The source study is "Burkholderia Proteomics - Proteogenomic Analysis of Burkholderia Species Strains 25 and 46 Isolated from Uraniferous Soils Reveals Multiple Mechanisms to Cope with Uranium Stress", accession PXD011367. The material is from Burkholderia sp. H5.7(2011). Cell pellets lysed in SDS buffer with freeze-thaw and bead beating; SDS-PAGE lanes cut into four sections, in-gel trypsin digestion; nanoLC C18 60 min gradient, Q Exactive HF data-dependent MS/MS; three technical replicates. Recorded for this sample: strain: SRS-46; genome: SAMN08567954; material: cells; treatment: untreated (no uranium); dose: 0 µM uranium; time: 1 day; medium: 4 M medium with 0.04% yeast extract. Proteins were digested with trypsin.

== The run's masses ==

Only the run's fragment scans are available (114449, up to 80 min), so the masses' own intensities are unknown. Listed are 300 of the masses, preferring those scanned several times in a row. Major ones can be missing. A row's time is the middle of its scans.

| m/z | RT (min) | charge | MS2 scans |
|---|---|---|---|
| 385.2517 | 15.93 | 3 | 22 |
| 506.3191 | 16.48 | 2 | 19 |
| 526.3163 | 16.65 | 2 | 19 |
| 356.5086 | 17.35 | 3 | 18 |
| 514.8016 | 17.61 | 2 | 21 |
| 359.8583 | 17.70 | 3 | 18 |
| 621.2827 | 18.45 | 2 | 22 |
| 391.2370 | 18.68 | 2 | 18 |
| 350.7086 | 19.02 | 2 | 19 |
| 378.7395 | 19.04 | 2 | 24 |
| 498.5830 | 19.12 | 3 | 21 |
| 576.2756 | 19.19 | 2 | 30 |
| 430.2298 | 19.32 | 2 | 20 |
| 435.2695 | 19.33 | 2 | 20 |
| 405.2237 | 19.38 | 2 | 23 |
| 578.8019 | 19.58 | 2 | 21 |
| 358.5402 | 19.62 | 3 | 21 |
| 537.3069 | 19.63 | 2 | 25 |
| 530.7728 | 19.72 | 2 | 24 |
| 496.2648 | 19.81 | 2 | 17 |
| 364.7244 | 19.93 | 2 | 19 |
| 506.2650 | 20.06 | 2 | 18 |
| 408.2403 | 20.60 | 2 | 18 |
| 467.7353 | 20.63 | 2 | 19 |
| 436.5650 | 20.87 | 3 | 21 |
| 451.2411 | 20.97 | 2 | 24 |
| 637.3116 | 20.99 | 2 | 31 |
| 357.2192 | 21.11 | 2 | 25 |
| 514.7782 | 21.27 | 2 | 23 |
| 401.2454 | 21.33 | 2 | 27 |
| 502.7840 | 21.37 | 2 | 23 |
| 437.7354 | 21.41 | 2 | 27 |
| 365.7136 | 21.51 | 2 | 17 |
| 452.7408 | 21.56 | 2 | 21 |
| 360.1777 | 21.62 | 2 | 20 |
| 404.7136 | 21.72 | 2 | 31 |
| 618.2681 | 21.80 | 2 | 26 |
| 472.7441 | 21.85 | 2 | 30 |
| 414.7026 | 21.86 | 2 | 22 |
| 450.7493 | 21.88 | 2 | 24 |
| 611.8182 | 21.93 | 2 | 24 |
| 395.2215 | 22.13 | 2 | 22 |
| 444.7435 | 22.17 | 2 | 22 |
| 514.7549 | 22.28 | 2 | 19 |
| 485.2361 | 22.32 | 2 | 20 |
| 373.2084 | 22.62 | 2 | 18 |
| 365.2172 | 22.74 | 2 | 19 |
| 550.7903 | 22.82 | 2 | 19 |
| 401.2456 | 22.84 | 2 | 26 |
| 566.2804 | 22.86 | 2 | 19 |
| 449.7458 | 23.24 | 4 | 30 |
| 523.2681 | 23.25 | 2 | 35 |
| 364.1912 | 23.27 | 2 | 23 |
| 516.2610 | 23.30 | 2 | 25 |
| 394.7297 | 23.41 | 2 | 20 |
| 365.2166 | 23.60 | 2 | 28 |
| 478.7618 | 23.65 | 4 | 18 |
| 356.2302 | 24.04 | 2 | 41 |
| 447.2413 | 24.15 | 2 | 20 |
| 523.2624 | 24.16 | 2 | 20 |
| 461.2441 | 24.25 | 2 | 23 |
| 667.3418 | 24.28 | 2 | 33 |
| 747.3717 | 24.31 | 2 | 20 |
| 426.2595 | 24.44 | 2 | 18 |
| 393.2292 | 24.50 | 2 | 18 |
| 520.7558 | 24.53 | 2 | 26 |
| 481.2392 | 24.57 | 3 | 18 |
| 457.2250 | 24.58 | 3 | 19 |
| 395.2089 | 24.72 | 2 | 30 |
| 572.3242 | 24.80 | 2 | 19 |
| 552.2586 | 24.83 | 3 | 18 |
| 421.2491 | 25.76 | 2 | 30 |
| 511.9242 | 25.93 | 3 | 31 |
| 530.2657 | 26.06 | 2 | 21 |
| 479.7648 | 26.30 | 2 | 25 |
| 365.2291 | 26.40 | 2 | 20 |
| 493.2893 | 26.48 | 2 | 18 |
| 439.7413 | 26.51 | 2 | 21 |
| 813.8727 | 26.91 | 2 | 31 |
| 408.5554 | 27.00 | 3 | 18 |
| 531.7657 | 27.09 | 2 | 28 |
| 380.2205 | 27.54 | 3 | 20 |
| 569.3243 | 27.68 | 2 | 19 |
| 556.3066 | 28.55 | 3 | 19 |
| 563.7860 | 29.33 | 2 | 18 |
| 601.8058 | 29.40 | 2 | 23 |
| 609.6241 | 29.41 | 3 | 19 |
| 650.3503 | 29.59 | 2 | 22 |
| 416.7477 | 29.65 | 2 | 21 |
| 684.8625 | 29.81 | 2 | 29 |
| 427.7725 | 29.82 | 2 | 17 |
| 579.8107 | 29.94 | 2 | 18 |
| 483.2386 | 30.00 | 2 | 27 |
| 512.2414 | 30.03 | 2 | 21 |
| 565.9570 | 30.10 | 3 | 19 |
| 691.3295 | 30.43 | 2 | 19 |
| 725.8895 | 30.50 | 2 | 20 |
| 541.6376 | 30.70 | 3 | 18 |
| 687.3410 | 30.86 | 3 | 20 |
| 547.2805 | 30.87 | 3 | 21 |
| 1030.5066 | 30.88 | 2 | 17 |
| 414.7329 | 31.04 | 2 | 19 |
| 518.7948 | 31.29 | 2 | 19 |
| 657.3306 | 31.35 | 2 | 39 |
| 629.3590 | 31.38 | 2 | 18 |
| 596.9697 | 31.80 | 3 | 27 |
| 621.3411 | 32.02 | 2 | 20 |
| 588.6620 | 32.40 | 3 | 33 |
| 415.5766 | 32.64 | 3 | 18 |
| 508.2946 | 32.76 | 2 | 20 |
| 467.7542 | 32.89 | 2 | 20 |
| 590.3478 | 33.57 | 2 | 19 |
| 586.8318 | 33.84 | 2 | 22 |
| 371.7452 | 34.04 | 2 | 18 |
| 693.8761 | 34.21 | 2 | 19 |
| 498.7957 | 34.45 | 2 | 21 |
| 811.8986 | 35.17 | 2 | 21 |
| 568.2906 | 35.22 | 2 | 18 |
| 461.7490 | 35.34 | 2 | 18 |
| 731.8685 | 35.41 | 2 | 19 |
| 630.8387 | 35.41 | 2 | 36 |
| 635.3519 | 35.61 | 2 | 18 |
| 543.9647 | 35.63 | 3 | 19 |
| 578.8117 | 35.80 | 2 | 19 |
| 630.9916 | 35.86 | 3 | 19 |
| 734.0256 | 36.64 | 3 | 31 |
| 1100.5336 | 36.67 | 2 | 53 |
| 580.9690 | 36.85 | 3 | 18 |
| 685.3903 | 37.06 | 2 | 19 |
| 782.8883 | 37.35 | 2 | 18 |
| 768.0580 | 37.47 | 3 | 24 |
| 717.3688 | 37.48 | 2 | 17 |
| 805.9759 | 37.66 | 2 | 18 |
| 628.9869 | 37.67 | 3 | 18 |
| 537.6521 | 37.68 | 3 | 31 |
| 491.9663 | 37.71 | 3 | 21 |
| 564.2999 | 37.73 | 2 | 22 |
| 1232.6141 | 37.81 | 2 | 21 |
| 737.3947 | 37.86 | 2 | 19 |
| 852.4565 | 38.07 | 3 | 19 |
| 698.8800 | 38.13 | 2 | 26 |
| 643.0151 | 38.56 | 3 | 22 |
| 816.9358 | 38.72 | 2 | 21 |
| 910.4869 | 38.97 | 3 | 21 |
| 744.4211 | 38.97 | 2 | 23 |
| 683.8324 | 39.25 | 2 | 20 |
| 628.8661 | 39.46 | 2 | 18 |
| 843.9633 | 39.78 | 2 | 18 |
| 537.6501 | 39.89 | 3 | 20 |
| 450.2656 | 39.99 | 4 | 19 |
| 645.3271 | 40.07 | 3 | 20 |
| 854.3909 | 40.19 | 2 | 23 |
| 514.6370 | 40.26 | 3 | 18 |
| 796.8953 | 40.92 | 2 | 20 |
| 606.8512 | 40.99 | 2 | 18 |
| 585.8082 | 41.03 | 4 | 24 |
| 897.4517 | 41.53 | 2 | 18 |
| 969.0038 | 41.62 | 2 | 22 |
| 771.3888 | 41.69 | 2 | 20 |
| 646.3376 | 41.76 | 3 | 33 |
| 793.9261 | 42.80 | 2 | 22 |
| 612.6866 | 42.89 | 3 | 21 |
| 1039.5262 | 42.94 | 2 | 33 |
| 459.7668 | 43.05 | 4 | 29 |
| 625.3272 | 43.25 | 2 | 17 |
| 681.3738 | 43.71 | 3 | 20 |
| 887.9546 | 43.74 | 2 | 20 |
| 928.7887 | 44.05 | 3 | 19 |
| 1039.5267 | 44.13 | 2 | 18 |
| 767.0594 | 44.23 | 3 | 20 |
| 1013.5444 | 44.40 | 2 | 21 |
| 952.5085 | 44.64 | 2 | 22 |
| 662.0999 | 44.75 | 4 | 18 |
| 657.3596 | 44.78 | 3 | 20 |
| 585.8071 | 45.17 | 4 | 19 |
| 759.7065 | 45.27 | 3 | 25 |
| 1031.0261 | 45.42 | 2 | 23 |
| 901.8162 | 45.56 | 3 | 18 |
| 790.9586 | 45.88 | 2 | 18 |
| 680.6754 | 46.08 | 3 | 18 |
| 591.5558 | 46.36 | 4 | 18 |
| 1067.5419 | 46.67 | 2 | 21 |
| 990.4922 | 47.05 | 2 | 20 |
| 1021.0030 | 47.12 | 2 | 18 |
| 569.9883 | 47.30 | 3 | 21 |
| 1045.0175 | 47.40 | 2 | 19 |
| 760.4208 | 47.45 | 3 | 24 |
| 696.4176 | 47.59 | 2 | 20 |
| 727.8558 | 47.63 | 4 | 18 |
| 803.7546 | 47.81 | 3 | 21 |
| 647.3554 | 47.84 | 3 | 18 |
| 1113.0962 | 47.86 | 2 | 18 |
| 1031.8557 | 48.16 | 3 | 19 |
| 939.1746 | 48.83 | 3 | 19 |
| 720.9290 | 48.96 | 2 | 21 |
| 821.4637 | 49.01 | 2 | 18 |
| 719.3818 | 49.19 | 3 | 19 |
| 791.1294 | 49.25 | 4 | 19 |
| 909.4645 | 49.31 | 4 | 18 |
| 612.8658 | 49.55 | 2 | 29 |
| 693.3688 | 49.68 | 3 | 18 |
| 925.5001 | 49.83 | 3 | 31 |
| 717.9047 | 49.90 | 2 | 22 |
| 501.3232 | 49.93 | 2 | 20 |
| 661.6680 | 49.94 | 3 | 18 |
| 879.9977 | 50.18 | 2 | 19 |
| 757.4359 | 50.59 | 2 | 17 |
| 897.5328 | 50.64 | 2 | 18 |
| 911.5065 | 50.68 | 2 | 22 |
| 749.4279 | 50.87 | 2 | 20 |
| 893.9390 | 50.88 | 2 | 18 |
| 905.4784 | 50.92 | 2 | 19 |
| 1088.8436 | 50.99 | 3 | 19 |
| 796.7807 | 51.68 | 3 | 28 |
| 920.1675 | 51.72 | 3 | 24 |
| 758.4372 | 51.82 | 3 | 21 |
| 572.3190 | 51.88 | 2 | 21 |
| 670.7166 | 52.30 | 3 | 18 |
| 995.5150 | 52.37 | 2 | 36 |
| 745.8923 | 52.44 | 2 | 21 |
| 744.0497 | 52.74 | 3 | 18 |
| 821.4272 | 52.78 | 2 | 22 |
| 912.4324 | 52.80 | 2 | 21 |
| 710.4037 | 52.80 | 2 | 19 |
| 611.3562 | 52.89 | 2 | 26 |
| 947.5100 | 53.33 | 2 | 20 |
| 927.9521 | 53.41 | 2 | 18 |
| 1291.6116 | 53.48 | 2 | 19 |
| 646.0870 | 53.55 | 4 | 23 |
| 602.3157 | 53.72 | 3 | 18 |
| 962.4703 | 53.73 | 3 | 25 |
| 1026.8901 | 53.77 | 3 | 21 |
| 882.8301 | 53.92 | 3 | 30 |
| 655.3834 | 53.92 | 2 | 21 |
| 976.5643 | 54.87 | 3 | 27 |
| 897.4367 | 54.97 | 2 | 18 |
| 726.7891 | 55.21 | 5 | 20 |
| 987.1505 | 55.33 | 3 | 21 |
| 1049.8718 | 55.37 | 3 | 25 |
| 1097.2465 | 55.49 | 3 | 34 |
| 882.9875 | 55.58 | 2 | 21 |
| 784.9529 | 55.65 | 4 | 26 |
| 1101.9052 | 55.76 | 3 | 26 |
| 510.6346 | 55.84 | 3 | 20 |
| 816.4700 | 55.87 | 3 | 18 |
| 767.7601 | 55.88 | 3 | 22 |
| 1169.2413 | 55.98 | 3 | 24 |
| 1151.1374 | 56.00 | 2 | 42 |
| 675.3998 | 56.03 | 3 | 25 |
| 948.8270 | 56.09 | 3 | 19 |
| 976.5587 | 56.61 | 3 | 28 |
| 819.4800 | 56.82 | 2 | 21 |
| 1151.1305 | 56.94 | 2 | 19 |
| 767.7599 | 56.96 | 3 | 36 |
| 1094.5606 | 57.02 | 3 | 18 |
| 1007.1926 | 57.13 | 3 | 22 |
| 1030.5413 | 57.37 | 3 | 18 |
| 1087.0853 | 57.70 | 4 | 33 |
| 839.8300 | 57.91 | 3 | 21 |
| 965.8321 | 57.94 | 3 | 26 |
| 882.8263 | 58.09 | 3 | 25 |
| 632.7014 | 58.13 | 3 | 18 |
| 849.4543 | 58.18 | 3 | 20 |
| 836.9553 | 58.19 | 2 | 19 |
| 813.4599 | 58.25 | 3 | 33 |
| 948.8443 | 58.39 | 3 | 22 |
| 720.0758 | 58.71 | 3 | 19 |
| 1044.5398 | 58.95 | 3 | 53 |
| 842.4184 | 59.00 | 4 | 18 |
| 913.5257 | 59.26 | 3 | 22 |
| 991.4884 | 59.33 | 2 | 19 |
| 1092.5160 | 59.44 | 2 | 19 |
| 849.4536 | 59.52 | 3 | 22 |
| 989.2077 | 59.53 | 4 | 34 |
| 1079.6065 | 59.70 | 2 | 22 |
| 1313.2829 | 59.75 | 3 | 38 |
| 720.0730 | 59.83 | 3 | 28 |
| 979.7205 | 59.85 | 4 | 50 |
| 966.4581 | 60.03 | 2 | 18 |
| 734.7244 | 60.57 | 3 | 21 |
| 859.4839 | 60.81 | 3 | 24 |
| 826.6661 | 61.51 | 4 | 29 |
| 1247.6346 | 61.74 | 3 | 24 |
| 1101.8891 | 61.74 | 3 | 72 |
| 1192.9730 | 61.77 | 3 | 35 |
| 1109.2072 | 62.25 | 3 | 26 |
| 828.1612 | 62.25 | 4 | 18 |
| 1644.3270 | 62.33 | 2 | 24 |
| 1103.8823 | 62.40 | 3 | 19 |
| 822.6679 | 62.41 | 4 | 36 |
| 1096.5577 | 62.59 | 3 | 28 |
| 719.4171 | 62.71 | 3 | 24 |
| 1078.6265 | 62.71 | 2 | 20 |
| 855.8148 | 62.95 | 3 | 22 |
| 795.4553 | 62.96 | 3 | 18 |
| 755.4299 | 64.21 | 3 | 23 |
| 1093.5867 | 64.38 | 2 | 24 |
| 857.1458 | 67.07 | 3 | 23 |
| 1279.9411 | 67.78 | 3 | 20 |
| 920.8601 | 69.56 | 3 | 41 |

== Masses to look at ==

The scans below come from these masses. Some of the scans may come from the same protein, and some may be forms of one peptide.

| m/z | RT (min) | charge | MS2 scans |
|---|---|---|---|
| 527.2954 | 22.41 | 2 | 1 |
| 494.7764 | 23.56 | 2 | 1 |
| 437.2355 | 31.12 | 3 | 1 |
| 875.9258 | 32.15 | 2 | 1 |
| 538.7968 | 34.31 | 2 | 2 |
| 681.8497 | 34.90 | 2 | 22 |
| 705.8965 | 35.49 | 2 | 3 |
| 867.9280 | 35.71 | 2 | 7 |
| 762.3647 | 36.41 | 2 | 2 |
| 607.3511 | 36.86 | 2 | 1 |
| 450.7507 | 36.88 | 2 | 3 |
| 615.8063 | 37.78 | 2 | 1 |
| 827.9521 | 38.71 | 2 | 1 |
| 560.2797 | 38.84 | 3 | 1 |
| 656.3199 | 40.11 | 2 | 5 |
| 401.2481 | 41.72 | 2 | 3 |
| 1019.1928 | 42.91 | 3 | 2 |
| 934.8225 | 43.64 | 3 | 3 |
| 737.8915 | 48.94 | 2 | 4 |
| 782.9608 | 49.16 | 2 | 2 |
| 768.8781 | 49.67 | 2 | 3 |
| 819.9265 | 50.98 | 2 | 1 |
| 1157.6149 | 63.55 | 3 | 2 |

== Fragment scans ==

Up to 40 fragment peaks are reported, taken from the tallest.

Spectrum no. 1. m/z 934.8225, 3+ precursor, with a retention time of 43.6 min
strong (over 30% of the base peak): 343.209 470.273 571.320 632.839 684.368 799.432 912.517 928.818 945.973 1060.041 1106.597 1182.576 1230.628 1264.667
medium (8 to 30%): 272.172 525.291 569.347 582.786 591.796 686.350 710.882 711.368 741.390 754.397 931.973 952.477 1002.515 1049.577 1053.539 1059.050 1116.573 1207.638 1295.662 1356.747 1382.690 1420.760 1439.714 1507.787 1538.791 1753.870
Top hit: [Carbamyl]-M[Oxidation]IRRSFLMLVGSAVMLSAC[Carbamidomethyl]GFQLR 15%; alternatively [Carbamyl]-MIRRSFLM[Oxidation]LVGSAVMLSAC[Carbamidomethyl]GFQLR 15%; alternatively GPAPGATALRDELHAALQAYLAAVPGASGG 5%
From: LPS-assembly lipoprotein LptE (lptE, A0ABD6PX31, Burkholderia ubonensis), if the peptide is right
Assignments for the leading candidate:
* 1182.576 = y10
* 591.796 = y10++
* 1439.714 = y13
* 1207.638 = b9
* 582.786 = y10-H2O++
* 711.368 = y13-H2O++
* 686.350 = b5-NH3
* 928.818 = prec-H2O+++

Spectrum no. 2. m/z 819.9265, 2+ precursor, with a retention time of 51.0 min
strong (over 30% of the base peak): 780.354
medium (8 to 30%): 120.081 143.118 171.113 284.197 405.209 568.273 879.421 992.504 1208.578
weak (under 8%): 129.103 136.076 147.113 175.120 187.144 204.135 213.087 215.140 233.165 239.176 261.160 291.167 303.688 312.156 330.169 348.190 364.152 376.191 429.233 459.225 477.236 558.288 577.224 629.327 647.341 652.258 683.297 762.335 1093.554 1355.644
Top hit: GLLFDTLVPDYGGSGK 99%
From: N-(5'-phosphoribosyl)anthranilate isomerase (trpF, A0A0J5WIQ9, Burkholderia cepacia)
Assignments:
* 147.113 = y1
* 204.135 = y2
* 291.167 = y3
* 348.190 = y4
* 405.209 = y5
* 568.273 = y6
* 683.297 = y7
* 780.354 = y8
* 879.421 = y9
* 992.504 = y10
* 1093.554 = y11
* 1208.578 = y12
* 1355.644 = y13
* 171.113 = b2
* 284.197 = b3
* 647.341 = b6
* 129.103 = y1-H2O
* 629.327 = b6-H2O
* 143.118 = a2
* 187.144 = int(TL-CO)
* 213.087 = int(PD)
* 215.140 = int(TL)
* 233.165 = int(LF-CO)
* 261.160 = int(LF)
* 312.156 = int(VPD)
* 330.169 = int(DTL)
* 364.152 = int(FDT)
* 429.233 = int(DTLV)
* 477.236 = int(LFDT)
* 577.224 = int(PDYGGS)
* 120.081 = imm. F
* 136.076 = imm. Y

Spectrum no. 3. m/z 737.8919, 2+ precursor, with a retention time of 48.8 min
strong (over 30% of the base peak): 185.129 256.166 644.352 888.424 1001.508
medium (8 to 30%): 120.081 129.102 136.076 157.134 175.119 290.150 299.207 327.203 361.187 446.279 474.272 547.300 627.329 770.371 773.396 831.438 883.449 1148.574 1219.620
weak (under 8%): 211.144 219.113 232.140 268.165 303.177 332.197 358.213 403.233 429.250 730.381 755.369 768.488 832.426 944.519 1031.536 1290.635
Top hit: ALAAFLDEPPFAGR 99%
From: Trehalose 6-phosphate phosphatase (WJ33_35300, A0A103QX17, Burkholderia ubonensis)
Assignments:
* 175.119 = y1
* 232.140 = y2
* 303.177 = y3
* 547.300 = y5
* 644.352 = y6
* 773.396 = y7
* 888.424 = y8
* 1001.508 = y9
* 1148.574 = y10
* 1219.620 = y11
* 185.129 = b2
* 256.166 = b3
* 327.203 = b4
* 474.272 = b5
* 627.329 = y6-NH3
* 157.134 = a2
* 299.207 = a4
* 446.279 = a5
* 219.113 = int(AF)
* 290.150 = int(AAF)
* 332.197 = int(AFL)
* 403.233 = int(LAAF)
* 120.081 = imm. F

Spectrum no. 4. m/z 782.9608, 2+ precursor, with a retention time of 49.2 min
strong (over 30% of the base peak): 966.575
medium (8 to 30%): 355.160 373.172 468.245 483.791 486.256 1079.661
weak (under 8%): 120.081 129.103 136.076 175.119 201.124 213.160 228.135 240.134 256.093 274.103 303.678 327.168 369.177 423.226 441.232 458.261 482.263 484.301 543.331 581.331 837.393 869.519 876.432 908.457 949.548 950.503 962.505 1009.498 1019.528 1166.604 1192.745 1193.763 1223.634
Top hit: DGTVLIPPSVIALNR 90%
From: LPS-assembly lipoprotein LptE (lptE, A0ABD6PX31, Burkholderia ubonensis)
Assignments:
* 175.119 = y1
* 869.519 = y8
* 966.575 = y9
* 483.791 = y9++
* 1079.661 = y10
* 1192.745 = y11
* 274.103 = b3
* 373.172 = b4
* 486.256 = b5
* 949.548 = y9-NH3
* 256.093 = b3-H2O
* 355.160 = b4-H2O
* 468.245 = b5-H2O
* 581.331 = b6-H2O
* 458.261 = a5
* 201.124 = int(TV)
* 213.160 = int(VL)
* 228.135 = int(LN)

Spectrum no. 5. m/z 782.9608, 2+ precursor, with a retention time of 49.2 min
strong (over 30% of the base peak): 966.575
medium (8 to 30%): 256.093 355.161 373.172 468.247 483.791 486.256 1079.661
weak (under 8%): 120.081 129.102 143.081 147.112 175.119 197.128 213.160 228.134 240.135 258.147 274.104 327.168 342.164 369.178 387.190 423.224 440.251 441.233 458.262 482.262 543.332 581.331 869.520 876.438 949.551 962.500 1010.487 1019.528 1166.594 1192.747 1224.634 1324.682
Same precursor as scan 4 and at about the same time. Shared peaks include that scan's b4, b5, y1, y8, y9, y9++, y10 and y11.
Top hit: DGTVLIPPSVIALNR 90%
From: LPS-assembly lipoprotein LptE (lptE, A0ABD6PX31, Burkholderia ubonensis)
Assignments:
* 175.119 = y1
* 869.520 = y8
* 966.575 = y9
* 483.791 = y9++
* 1079.661 = y10
* 1192.747 = y11
* 274.104 = b3
* 373.172 = b4
* 486.256 = b5
* 949.551 = y9-NH3
* 256.093 = b3-H2O
* 355.161 = b4-H2O
* 468.247 = b5-H2O
* 581.331 = b6-H2O
* 458.262 = a5
* 213.160 = int(VL)
* 228.134 = int(LN)
* 240.135 = int(GTV-H2O)
* 258.147 = int(GTV)

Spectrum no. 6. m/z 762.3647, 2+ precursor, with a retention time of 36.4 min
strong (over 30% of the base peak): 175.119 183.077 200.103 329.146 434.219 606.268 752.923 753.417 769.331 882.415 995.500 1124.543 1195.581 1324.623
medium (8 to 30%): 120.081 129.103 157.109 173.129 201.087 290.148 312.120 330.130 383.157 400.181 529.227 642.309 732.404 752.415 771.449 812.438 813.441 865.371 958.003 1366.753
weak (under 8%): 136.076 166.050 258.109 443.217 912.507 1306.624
Top hit: AQEAEILFGDM[Oxidation]QR 99%
From: a variant or close relative of LPS-assembly lipoprotein LptE (lptE, A0ABD6PX31, Burkholderia ubonensis)
Assignments:
* 175.119 = y1
* 769.331 = y6
* 882.415 = y7
* 995.500 = y8
* 1124.543 = y9
* 1195.581 = y10
* 1324.623 = y11
* 200.103 = b2
* 329.146 = b3
* 400.181 = b4
* 529.227 = b5
* 642.309 = b6
* 157.109 = y1-H2O
* 183.077 = b2-NH3
* 312.120 = b3-NH3
* 383.157 = b4-NH3
* 201.087 = int(EA)
* 258.109 = int(QE)
* 330.130 = int(EAE)
* 443.217 = int(EAEI)
* 120.081 = imm. F

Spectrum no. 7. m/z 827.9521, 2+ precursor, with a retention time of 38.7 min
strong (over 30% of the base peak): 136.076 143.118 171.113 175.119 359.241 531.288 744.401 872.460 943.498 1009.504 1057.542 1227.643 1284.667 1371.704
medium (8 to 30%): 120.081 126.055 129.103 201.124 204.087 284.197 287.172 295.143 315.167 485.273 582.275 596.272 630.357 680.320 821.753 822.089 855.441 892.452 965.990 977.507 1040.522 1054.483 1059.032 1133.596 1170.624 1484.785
Top hit: AVLSGGLNAQNVGDAIR 99%
From: N-(5'-phosphoribosyl)anthranilate isomerase (trpF, A0A0J5WIQ9, Burkholderia cepacia)
Assignments:
* 175.119 = y1
* 359.241 = y3
* 531.288 = y5
* 630.357 = y6
* 744.401 = y7
* 872.460 = y8
* 943.498 = y9
* 1057.542 = y10
* 1170.624 = y11
* 1227.643 = y12
* 1284.667 = y13
* 1371.704 = y14
* 1484.785 = y15
* 171.113 = b2
* 284.197 = b3
* 485.273 = b6
* 855.441 = y8-NH3
* 1040.522 = y10-NH3
* 143.118 = a2
* 201.124 = int(LS)
* 315.167 = int(LSGG)

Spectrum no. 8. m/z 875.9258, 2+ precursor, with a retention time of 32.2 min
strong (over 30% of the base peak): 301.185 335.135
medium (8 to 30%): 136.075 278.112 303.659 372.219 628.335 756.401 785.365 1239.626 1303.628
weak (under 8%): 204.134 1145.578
Top hit: YNGISAM[Oxidation]EIQGQAAPGK 99%
From: Efflux pump membrane transporter (WJ33_07170, A0A118HJN5, Burkholderia ubonensis)
Assignments:
* 204.134 = y2
* 301.185 = y3
* 372.219 = y4
* 628.335 = y7
* 756.401 = y8
* 1145.578 = y11
* 1303.628 = y13
* 278.112 = b2
* 335.135 = b3
* 1239.626 = y13-CH4SO
* 136.075 = imm. Y

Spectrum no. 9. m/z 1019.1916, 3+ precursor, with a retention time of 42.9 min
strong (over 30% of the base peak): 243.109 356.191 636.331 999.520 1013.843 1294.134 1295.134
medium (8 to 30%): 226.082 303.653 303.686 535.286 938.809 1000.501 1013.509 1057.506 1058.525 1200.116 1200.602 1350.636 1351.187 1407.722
Top hit: NQLLGMASKDPTLQGVRPNGLNDTPQYK 90%
From: a variant or close relative of Efflux pump membrane transporter (WJ33_07170, A0A118HJN5, Burkholderia ubonensis)
Assignments:
* 535.286 = y4
* 636.331 = y5
* 999.520 = y18++
* 1200.116 = y22++
* 243.109 = b2
* 356.191 = b3
* 1058.525 = b10
* 226.082 = b2-NH3
* 1013.509 = prec-NH3+++
* 1013.843 = prec-NH3+++ isotope

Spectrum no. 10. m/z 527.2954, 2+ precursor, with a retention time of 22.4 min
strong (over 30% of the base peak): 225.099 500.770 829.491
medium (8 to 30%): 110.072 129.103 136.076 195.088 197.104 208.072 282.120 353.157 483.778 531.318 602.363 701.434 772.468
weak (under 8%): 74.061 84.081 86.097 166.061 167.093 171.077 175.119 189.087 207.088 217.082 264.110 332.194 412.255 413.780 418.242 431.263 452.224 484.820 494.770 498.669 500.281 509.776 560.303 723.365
Top hit: SHGAVAIVSGR 99%
From: a variant or close relative of Trehalose 6-phosphate phosphatase (WJ33_35300, A0A103QX17, Burkholderia ubonensis)
Assignments:
* 175.119 = y1
* 418.242 = y4
* 602.363 = y6
* 701.434 = y7
* 772.468 = y8
* 829.491 = y9
* 483.778 = y10++
* 225.099 = b2
* 282.120 = b3
* 353.157 = b4
* 452.224 = b5
* 207.088 = b2-H2O
* 264.110 = b3-H2O
* 197.104 = a2
* 167.093 = int(HG-CO)
* 195.088 = int(HG)
* 86.097 = imm. L/I
* 110.072 = imm. H
Likely also present: TDNYEVNAK, charge 2, m/z 527.25; its peaks: b2 217.082, y3 332.194, y4 431.263, y5 560.303, y6 723.365

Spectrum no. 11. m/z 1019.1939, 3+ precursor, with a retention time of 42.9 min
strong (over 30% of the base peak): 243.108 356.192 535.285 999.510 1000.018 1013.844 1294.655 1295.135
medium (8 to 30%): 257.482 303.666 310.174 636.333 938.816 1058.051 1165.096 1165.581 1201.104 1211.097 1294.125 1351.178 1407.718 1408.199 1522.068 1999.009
Same precursor as scan 9 and at about the same time. Recurring here: that scan's b2, b3, y4, y5 and y18++.
Top hit: NQLLGMASKDPTLQGVRPNGLNDTPQYK 90%
From: a variant or close relative of Efflux pump membrane transporter (WJ33_07170, A0A118HJN5, Burkholderia ubonensis)
Assignments:
* 310.174 = y2
* 535.285 = y4
* 636.333 = y5
* 999.510 = y18++
* 243.108 = b2
* 356.192 = b3
* 1000.018 = y18++ isotope

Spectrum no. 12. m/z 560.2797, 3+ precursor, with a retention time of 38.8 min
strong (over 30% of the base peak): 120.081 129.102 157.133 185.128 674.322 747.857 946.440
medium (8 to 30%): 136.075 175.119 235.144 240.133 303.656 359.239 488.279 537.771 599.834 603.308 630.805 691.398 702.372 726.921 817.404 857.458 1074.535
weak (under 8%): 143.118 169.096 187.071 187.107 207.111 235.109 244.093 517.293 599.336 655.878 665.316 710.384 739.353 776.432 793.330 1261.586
Top hit: AIFSGEKEDVDEALR 99%
From: Efflux pump membrane transporter (WJ33_07170, A0A118HJN5, Burkholderia ubonensis)
Assignments:
* 175.119 = y1
* 359.239 = y3
* 488.279 = y4
* 603.308 = y5
* 702.372 = y6
* 817.404 = y7
* 946.440 = y8
* 1074.535 = y9
* 537.771 = y9++
* 630.805 = y11++
* 674.322 = y12++
* 747.857 = y13++
* 185.128 = b2
* 665.316 = y12-H2O++
* 739.353 = y13-NH3++
* 157.133 = a2
* 187.071 = int(GE)
* 207.111 = int(FS-CO)
* 235.109 = int(FS)
* 120.081 = imm. F

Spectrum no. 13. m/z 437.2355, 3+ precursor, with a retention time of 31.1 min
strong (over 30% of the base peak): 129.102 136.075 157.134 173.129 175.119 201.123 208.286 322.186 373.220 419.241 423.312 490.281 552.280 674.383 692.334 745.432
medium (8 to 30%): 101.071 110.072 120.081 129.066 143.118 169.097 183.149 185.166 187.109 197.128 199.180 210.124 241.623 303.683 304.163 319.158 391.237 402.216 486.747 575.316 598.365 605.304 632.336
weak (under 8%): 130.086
Top hit: KVYVQSDAPFR 99%
From: Efflux pump membrane transporter (WJ33_07170, A0A118HJN5, Burkholderia ubonensis)
Assignments:
* 175.119 = y1
* 322.186 = y2
* 419.241 = y3
* 210.124 = y3++
* 490.281 = y4
* 605.304 = y5
* 692.334 = y6
* 391.237 = b3
* 402.216 = y3-NH3
* 373.220 = b3-H2O
* 101.071 = imm. Q
* 120.081 = imm. F
* 136.075 = imm. Y

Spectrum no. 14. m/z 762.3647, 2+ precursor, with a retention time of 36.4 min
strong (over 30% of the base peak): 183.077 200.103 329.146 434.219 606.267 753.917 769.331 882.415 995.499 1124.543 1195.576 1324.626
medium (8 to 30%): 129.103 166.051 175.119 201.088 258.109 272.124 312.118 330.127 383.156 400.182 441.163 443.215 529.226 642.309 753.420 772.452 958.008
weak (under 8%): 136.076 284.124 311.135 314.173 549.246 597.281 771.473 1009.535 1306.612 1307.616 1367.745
The same precursor as scan 6 and at about the same time. Recurring here: that scan's b6, y1, y6, y7, y8, y9, y10 and y11.
Top hit: AQEAEILFGDM[Oxidation]QR 99%
From: a variant or close relative of LPS-assembly lipoprotein LptE (lptE, A0ABD6PX31, Burkholderia ubonensis)
Assignments:
* 175.119 = y1
* 769.331 = y6
* 882.415 = y7
* 995.499 = y8
* 1124.543 = y9
* 1195.576 = y10
* 1324.626 = y11
* 200.103 = b2
* 329.146 = b3
* 400.182 = b4
* 529.226 = b5
* 642.309 = b6
* 1306.612 = y11-H2O
* 183.077 = b2-NH3
* 311.135 = b3-H2O
* 312.118 = b3-NH3
* 383.156 = b4-NH3
* 201.088 = int(EA)
* 258.109 = int(QE)
* 314.173 = int(AEI)
* 443.215 = int(EAEI)
* 1307.616 = y11-H2O isotope

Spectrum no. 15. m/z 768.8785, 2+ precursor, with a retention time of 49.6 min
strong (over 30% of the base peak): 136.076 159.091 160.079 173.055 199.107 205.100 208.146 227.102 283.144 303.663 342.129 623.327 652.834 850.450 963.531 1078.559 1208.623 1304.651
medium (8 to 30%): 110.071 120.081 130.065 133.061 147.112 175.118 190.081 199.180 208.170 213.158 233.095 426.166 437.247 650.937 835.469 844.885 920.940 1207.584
Top hit: MTPEDLNIWYVR 99%
From: Efflux pump membrane transporter (WJ33_07170, A0A118HJN5, Burkholderia ubonensis)
Assignments:
* 175.118 = y1
* 437.247 = y3
* 623.327 = y4
* 850.450 = y6
* 963.531 = y7
* 1078.559 = y8
* 1207.584 = y9
* 1304.651 = y10
* 652.834 = y10++
* 233.095 = b2
* 205.100 = a2
* 199.107 = int(TP)
* 227.102 = int(PE)
* 342.129 = int(PED)
* 136.076 = imm. Y
* 159.091 = imm. W

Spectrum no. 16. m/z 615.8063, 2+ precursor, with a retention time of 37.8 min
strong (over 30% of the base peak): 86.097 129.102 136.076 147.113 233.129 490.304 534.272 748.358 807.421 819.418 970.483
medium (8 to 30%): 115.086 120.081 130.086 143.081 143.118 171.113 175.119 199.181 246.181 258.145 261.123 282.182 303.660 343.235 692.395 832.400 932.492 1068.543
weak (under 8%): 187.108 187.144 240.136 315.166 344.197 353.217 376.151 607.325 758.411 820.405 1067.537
Top hit: YPYDTTPFVK 99%
From: Efflux pump membrane transporter (WJ33_07170, A0A118HJN5, Burkholderia ubonensis)
Assignments:
* 147.113 = y1
* 246.181 = y2
* 490.304 = y4
* 692.395 = y6
* 807.421 = y7
* 970.483 = y8
* 1067.537 = y9
* 534.272 = y9++
* 261.123 = b2
* 129.102 = y1-H2O
* 130.086 = y1-NH3
* 233.129 = a2
* 344.197 = int(PFV)
* 376.151 = int(PYD)
* 120.081 = imm. F
* 136.076 = imm. Y
* 1068.543 = y9 isotope

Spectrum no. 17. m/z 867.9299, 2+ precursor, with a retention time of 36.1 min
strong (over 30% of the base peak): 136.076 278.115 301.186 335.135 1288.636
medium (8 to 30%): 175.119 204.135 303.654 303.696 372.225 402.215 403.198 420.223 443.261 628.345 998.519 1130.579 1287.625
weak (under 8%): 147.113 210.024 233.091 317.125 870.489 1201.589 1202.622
Compared with scan 8, the neutral mass is about 15.99 Da lighter. The peaks in common include scan 8's b2, b3, y2, y3, y4 and y7. Shifted by that mass: that scan's y13 to 1287.625.
Top hit: YNGISAMEIQGQAAPGK 99%
From: Efflux pump membrane transporter (WJ33_07170, A0A118HJN5, Burkholderia ubonensis)
Assignments:
* 147.113 = y1
* 204.135 = y2
* 301.186 = y3
* 372.225 = y4
* 443.261 = y5
* 628.345 = y7
* 998.519 = y10
* 1287.625 = y13
* 278.115 = b2
* 335.135 = b3
* 317.125 = b3-H2O
* 403.198 = int(ISAM)
* 136.076 = imm. Y

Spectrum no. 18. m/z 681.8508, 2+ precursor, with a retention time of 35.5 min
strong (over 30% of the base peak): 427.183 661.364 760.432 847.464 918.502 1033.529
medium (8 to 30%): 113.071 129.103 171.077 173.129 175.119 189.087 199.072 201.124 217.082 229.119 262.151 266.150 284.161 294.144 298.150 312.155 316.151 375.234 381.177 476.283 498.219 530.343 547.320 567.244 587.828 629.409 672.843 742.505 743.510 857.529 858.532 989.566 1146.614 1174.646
Top hit: ESIDASVNATLSR 99%
From: Ysc84 actin-binding domain-containing protein (WK57_25485, A0AA40R3D1, Burkholderia ubonensis)
Assignments:
* 175.119 = y1
* 262.151 = y2
* 375.234 = y3
* 476.283 = y4
* 547.320 = y5
* 661.364 = y6
* 760.432 = y7
* 847.464 = y8
* 918.502 = y9
* 1033.529 = y10
* 1146.614 = y11
* 217.082 = b2
* 199.072 = b2-H2O
* 312.155 = b3-H2O
* 427.183 = b4-H2O
* 498.219 = b5-H2O
* 189.087 = a2
* 672.843 = prec-H2O++
* 173.129 = int(SI-CO)
* 201.124 = int(SI)
* 229.119 = int(ID)
* 316.151 = int(SID)

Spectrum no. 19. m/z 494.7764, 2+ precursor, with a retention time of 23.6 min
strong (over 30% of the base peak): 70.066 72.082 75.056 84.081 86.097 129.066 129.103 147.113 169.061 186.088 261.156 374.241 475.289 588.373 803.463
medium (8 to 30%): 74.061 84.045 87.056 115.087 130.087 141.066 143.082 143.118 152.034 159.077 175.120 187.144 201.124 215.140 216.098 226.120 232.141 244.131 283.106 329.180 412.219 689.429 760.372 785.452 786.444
Top hit: GQNTLTLNK 99%
From: a variant or close relative of LPS-assembly lipoprotein LptE (lptE, A0ABD6PX31, Burkholderia ubonensis)
Assignments:
* 147.113 = y1
* 261.156 = y2
* 374.241 = y3
* 475.289 = y4
* 588.373 = y5
* 803.463 = y7
* 186.088 = b2
* 129.103 = y1-H2O
* 130.087 = y1-NH3
* 244.131 = y2-NH3
* 785.452 = y7-H2O
* 786.444 = y7-NH3
* 169.061 = b2-NH3
* 283.106 = b3-NH3
* 187.144 = int(TL-CO)
* 215.140 = int(TL)
* 216.098 = int(NT)
* 329.180 = int(NTL)
* 74.061 = imm. T
* 84.045 = imm. Q-NH3
* 84.081 = imm. K-NH3
* 86.097 = imm. L/I
* 87.056 = imm. N

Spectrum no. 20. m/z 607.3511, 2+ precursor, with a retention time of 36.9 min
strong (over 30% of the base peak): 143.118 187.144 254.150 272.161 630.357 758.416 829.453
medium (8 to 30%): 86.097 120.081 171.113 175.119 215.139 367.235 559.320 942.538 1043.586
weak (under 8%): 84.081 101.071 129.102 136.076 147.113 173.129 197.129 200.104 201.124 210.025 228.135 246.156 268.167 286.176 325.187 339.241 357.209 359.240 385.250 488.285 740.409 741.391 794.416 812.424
Top hit: AVTIAQAAELAR 99%
From: N-(5'-phosphoribosyl)anthranilate isomerase (trpF, A0A0J5WIQ9, Burkholderia cepacia)
Assignments:
* 175.119 = y1
* 246.156 = y2
* 359.240 = y3
* 488.285 = y4
* 559.320 = y5
* 630.357 = y6
* 758.416 = y7
* 829.453 = y8
* 942.538 = y9
* 1043.586 = y10
* 171.113 = b2
* 272.161 = b3
* 740.409 = y7-H2O
* 741.391 = y7-NH3
* 812.424 = y8-NH3
* 254.150 = b3-H2O
* 367.235 = b4-H2O
* 143.118 = a2
* 173.129 = int(VT-CO)
* 187.144 = int(TI-CO)
* 197.129 = int(TI-H2O)
* 200.104 = int(AQ)
* 201.124 = int(VT)
* 215.139 = int(TI)
* 268.167 = int(TIA-H2O)
* 286.176 = int(TIA)
* 86.097 = imm. L/I
* 101.071 = imm. Q

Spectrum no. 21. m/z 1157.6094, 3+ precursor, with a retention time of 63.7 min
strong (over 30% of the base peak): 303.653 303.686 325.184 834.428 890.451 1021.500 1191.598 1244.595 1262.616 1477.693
Top hit: VGAN[Deamidated]GAVDTNTATAPVQVLVLTNAGLMGDLSVNGTK picked at isotope +1 35%; alternatively VGANGAVDTNTATAPVQVLVLTNAGLMGDLSVNGTK picked at isotope +2 10%; alternatively VGANGAVDTN[Deamidated]TATAPVQVLVLTNAGLMGDLSVNGTK picked at isotope +1 5%; alternatively VGANGAVDTNTATAPVEVLVLTNAGLMGDLSVNGTK picked at isotope +1 5%
From: Ysc84 actin-binding domain-containing protein (WK57_25485, A0AA40R3D1, Burkholderia ubonensis), if the peptide is right
Assignments for the leading candidate:
* 890.451 = y9
* 1021.500 = y10
* 1191.598 = y12
* 1262.616 = y13
* 1244.595 = b14
* 325.184 = int(PVQ)

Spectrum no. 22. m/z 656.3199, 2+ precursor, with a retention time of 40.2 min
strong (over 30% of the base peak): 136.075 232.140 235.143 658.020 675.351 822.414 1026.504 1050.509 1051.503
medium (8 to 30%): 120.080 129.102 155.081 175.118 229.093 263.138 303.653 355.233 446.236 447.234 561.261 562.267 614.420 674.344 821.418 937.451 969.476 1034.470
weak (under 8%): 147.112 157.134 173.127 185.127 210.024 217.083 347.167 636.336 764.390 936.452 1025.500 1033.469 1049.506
Top hit: YVNNFLDVDGR 99%
From: a variant or close relative of Efflux pump membrane transporter (WJ33_07170, A0A118HJN5, Burkholderia ubonensis)
Assignments:
* 175.118 = y1
* 232.140 = y2
* 347.167 = y3
* 446.236 = y4
* 561.261 = y5
* 674.344 = y6
* 821.418 = y7
* 1049.506 = y9
* 263.138 = b2
* 235.143 = a2
* 229.093 = int(NN)
* 120.080 = imm. F
* 136.075 = imm. Y

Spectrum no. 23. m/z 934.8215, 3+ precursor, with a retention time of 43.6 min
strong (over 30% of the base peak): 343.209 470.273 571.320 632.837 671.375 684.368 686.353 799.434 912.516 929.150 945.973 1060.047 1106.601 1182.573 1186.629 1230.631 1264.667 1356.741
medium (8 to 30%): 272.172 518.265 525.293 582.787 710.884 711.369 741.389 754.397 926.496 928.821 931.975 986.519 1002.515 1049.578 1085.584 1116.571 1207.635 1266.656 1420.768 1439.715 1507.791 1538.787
Top hit: [Carbamyl]-MIRRSFLM[Oxidation]LVGSAVMLSAC[Carbamidomethyl]GFQLR 20%; alternatively LGEARQLYGAGYARAAAVTGQFHAAPR 20%; alternatively [Carbamyl]-M[Oxidation]IRRSFLMLVGSAVMLSAC[Carbamidomethyl]GFQLR 15%
From: LPS-assembly lipoprotein LptE (lptE, A0ABD6PX31, Burkholderia ubonensis), if the peptide is right
Assignments for the leading candidate:
* 1182.573 = y10
* 1439.715 = y13
* 1207.635 = b9
* 582.787 = y10-H2O++
* 711.369 = y13-H2O++
* 928.821 = prec-H2O+++
* 929.150 = prec-NH3+++

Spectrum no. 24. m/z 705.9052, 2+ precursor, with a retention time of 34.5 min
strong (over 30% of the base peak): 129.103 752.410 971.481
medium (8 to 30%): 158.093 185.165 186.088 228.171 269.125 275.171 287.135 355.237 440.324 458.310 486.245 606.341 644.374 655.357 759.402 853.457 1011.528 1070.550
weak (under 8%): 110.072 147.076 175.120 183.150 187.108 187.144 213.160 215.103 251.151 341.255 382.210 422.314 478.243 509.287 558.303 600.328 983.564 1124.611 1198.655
Top hit: IVKVPDDADAVLR 99%
From: LPS-assembly lipoprotein LptE (lptE, A0ABD6PX31, Burkholderia ubonensis)
Assignments:
* 175.120 = y1
* 458.310 = y4
* 644.374 = y6
* 759.402 = y7
* 971.481 = y9
* 486.245 = y9++
* 1070.550 = y10
* 1198.655 = y11
* 213.160 = b2
* 341.255 = b3
* 440.324 = b4
* 158.093 = y1-NH3
* 422.314 = b4-H2O
* 185.165 = a2
* 228.171 = int(VK)

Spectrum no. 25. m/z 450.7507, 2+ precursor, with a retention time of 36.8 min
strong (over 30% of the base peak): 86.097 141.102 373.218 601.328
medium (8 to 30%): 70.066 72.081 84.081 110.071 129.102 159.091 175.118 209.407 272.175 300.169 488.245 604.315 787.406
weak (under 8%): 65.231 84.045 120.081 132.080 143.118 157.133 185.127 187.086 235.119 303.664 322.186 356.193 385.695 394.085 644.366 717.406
Top hit: IWLDPTR 99%
From: Efflux pump membrane transporter (WJ33_07170, A0A118HJN5, Burkholderia ubonensis)
Assignments:
* 175.118 = y1
* 373.218 = y3
* 488.245 = y4
* 601.328 = y5
* 787.406 = y6
* 300.169 = b2
* 356.193 = y3-NH3
* 385.695 = y6-NH3++
* 272.175 = a2
* 70.066 = imm. P
* 86.097 = imm. L/I
* 159.091 = imm. W

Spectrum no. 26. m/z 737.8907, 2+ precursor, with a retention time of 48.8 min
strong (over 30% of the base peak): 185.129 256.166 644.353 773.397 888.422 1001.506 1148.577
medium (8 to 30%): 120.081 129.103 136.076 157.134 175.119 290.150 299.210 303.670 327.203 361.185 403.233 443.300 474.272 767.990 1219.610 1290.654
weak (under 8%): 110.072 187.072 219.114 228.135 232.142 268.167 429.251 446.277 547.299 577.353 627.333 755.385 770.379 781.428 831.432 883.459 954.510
Same precursor as scan 3 and at about the same time. Shared peaks include scan 3's y2, y5, y6, y7, y8, y9, y10 and y11.
Top hit: ALAAFLDEPPFAGR 99%
From: Trehalose 6-phosphate phosphatase (WJ33_35300, A0A103QX17, Burkholderia ubonensis)
Assignments:
* 175.119 = y1
* 232.142 = y2
* 547.299 = y5
* 644.353 = y6
* 773.397 = y7
* 888.422 = y8
* 1001.506 = y9
* 1148.577 = y10
* 1219.610 = y11
* 1290.654 = y12
* 185.129 = b2
* 256.166 = b3
* 327.203 = b4
* 474.272 = b5
* 831.432 = b8
* 755.385 = y7-H2O
* 157.134 = a2
* 299.210 = a4
* 446.277 = a5
* 219.114 = int(AF)
* 290.150 = int(AAF)
* 403.233 = int(LAAF)
* 120.081 = imm. F

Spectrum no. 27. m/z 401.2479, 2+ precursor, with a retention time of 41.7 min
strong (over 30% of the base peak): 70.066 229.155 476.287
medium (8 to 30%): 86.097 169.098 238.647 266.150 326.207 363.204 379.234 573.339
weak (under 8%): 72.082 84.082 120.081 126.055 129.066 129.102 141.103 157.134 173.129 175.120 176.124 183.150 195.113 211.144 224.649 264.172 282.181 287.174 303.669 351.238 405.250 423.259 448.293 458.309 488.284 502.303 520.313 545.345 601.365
Top hit: APLPPPPL 99%
From: LPS-assembly lipoprotein LptE (lptE, A0ABD6PX31, Burkholderia ubonensis)
Assignments:
* 229.155 = y2
* 326.207 = y3
* 423.259 = y4
* 520.313 = y5
* 169.098 = b2
* 282.181 = b3
* 379.234 = b4
* 476.287 = b5
* 573.339 = b6
* 211.144 = y2-H2O
* 405.250 = y4-H2O
* 264.172 = b3-H2O
* 141.103 = a2
* 351.238 = a4
* 448.293 = a5
* 545.345 = a6
* 195.113 = int(PP)
* 502.303 = int(PLPPP)
* 70.066 = imm. P
* 86.097 = imm. L/I

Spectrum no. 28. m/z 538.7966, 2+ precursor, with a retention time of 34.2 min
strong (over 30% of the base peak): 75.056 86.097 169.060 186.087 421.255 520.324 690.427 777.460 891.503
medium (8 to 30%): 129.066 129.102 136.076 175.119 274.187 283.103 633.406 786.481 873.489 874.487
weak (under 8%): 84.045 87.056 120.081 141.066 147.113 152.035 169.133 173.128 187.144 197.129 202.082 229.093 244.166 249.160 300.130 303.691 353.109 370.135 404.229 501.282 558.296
Top hit: GQNSGLVFVR 99%
From: Efflux pump membrane transporter (WJ33_07170, A0A118HJN5, Burkholderia ubonensis)
Assignments:
* 175.119 = y1
* 274.187 = y2
* 421.255 = y3
* 520.324 = y4
* 633.406 = y5
* 690.427 = y6
* 777.460 = y7
* 891.503 = y8
* 186.087 = b2
* 300.130 = b3
* 404.229 = y3-NH3
* 873.489 = y8-H2O
* 501.282 = y9-H2O++
* 169.060 = b2-NH3
* 283.103 = b3-NH3
* 370.135 = b4-NH3
* 202.082 = int(NS)
* 84.045 = imm. Q-NH3
* 86.097 = imm. L/I
* 87.056 = imm. N
* 120.081 = imm. F

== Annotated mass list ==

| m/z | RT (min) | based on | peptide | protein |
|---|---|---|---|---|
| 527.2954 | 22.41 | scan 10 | SHGAVAIVSGR | a variant or close relative of Trehalose 6-phosphate phosphatase (A0A103QX17) |
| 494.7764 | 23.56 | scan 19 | GQNTLTLNK | a variant or close relative of lptE |
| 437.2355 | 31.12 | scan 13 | KVYVQSDAPFR | Efflux pump membrane transporter (A0A118HJN5) |
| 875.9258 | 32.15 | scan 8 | YNGISAM[Oxidation]EIQGQAAPGK | Efflux pump membrane transporter (A0A118HJN5) |
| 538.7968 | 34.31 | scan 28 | GQNSGLVFVR | Efflux pump membrane transporter (A0A118HJN5) |
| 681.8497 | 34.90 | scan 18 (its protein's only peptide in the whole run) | ESIDASVNATLSR | Ysc84 actin-binding domain-containing protein (A0AA40R3D1) (rests on one peptide) |
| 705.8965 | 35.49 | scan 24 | IVKVPDDADAVLR | lptE |
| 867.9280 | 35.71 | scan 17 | YNGISAMEIQGQAAPGK | Efflux pump membrane transporter (A0A118HJN5) |
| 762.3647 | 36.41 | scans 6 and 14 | AQEAEILFGDM[Oxidation]QR | a variant or close relative of lptE |
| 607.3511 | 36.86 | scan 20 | AVTIAQAAELAR | trpF |
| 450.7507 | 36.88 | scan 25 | IWLDPTR | Efflux pump membrane transporter (A0A118HJN5) |
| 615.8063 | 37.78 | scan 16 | YPYDTTPFVK | Efflux pump membrane transporter (A0A118HJN5) |
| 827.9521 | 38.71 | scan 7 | AVLSGGLNAQNVGDAIR | trpF |
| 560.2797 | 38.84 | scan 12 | AIFSGEKEDVDEALR | Efflux pump membrane transporter (A0A118HJN5) |
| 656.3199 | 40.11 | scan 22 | YVNNFLDVDGR | a variant or close relative of Efflux pump membrane transporter (A0A118HJN5) |
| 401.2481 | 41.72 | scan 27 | APLPPPPL | lptE |
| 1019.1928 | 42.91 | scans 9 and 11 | NQLLGMASKDPTLQGVRPNGLNDTPQYK | a variant or close relative of Efflux pump membrane transporter (A0A118HJN5) |
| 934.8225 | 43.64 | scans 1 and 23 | [Carbamyl]-MIRRSFLM[Oxidation]LVGSAVMLSAC[Carbamidomethyl]GFQLR (only a guess) | lptE, if the peptide is right |
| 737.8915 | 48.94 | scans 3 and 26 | ALAAFLDEPPFAGR | Trehalose 6-phosphate phosphatase (A0A103QX17) |
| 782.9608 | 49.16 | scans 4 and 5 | DGTVLIPPSVIALNR | lptE |
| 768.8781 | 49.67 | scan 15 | MTPEDLNIWYVR | Efflux pump membrane transporter (A0A118HJN5) |
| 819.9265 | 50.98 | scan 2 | GLLFDTLVPDYGGSGK | trpF |
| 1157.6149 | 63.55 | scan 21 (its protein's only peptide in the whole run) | VGAN[Deamidated]GAVDTNTATAPVQVLVLTNAGLMGDLSVNGTK picked at isotope +1 (only a guess) | Ysc84 actin-binding domain-containing protein (A0AA40R3D1), if the peptide is right (rests on one peptide) |

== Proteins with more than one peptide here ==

- Scans 2, 7 and 20: 3 peptides of N-(5'-phosphoribosyl)anthranilate isomerase (trpF, A0A0J5WIQ9, Burkholderia cepacia). These scans cover residues 55-66, 147-162 and 177-193 of its 233 residues.
- Scans 3, 10 and 26: 2 peptides of Trehalose 6-phosphate phosphatase (WJ33_35300, A0A103QX17, Burkholderia ubonensis) or of its close relatives.
- Scans 4, 5, 6, 14, 19, 24 and 27: 5 peptides of LPS-assembly lipoprotein LptE (lptE, A0ABD6PX31, Burkholderia ubonensis) or of its close relatives. Scans 1 and 23 may belong here too.
- Scans 8, 9, 11, 12, 13, 15, 16, 17, 22, 25 and 28: 9 peptides of Efflux pump membrane transporter (WJ33_07170, A0A118HJN5, Burkholderia ubonensis) or of its close relatives.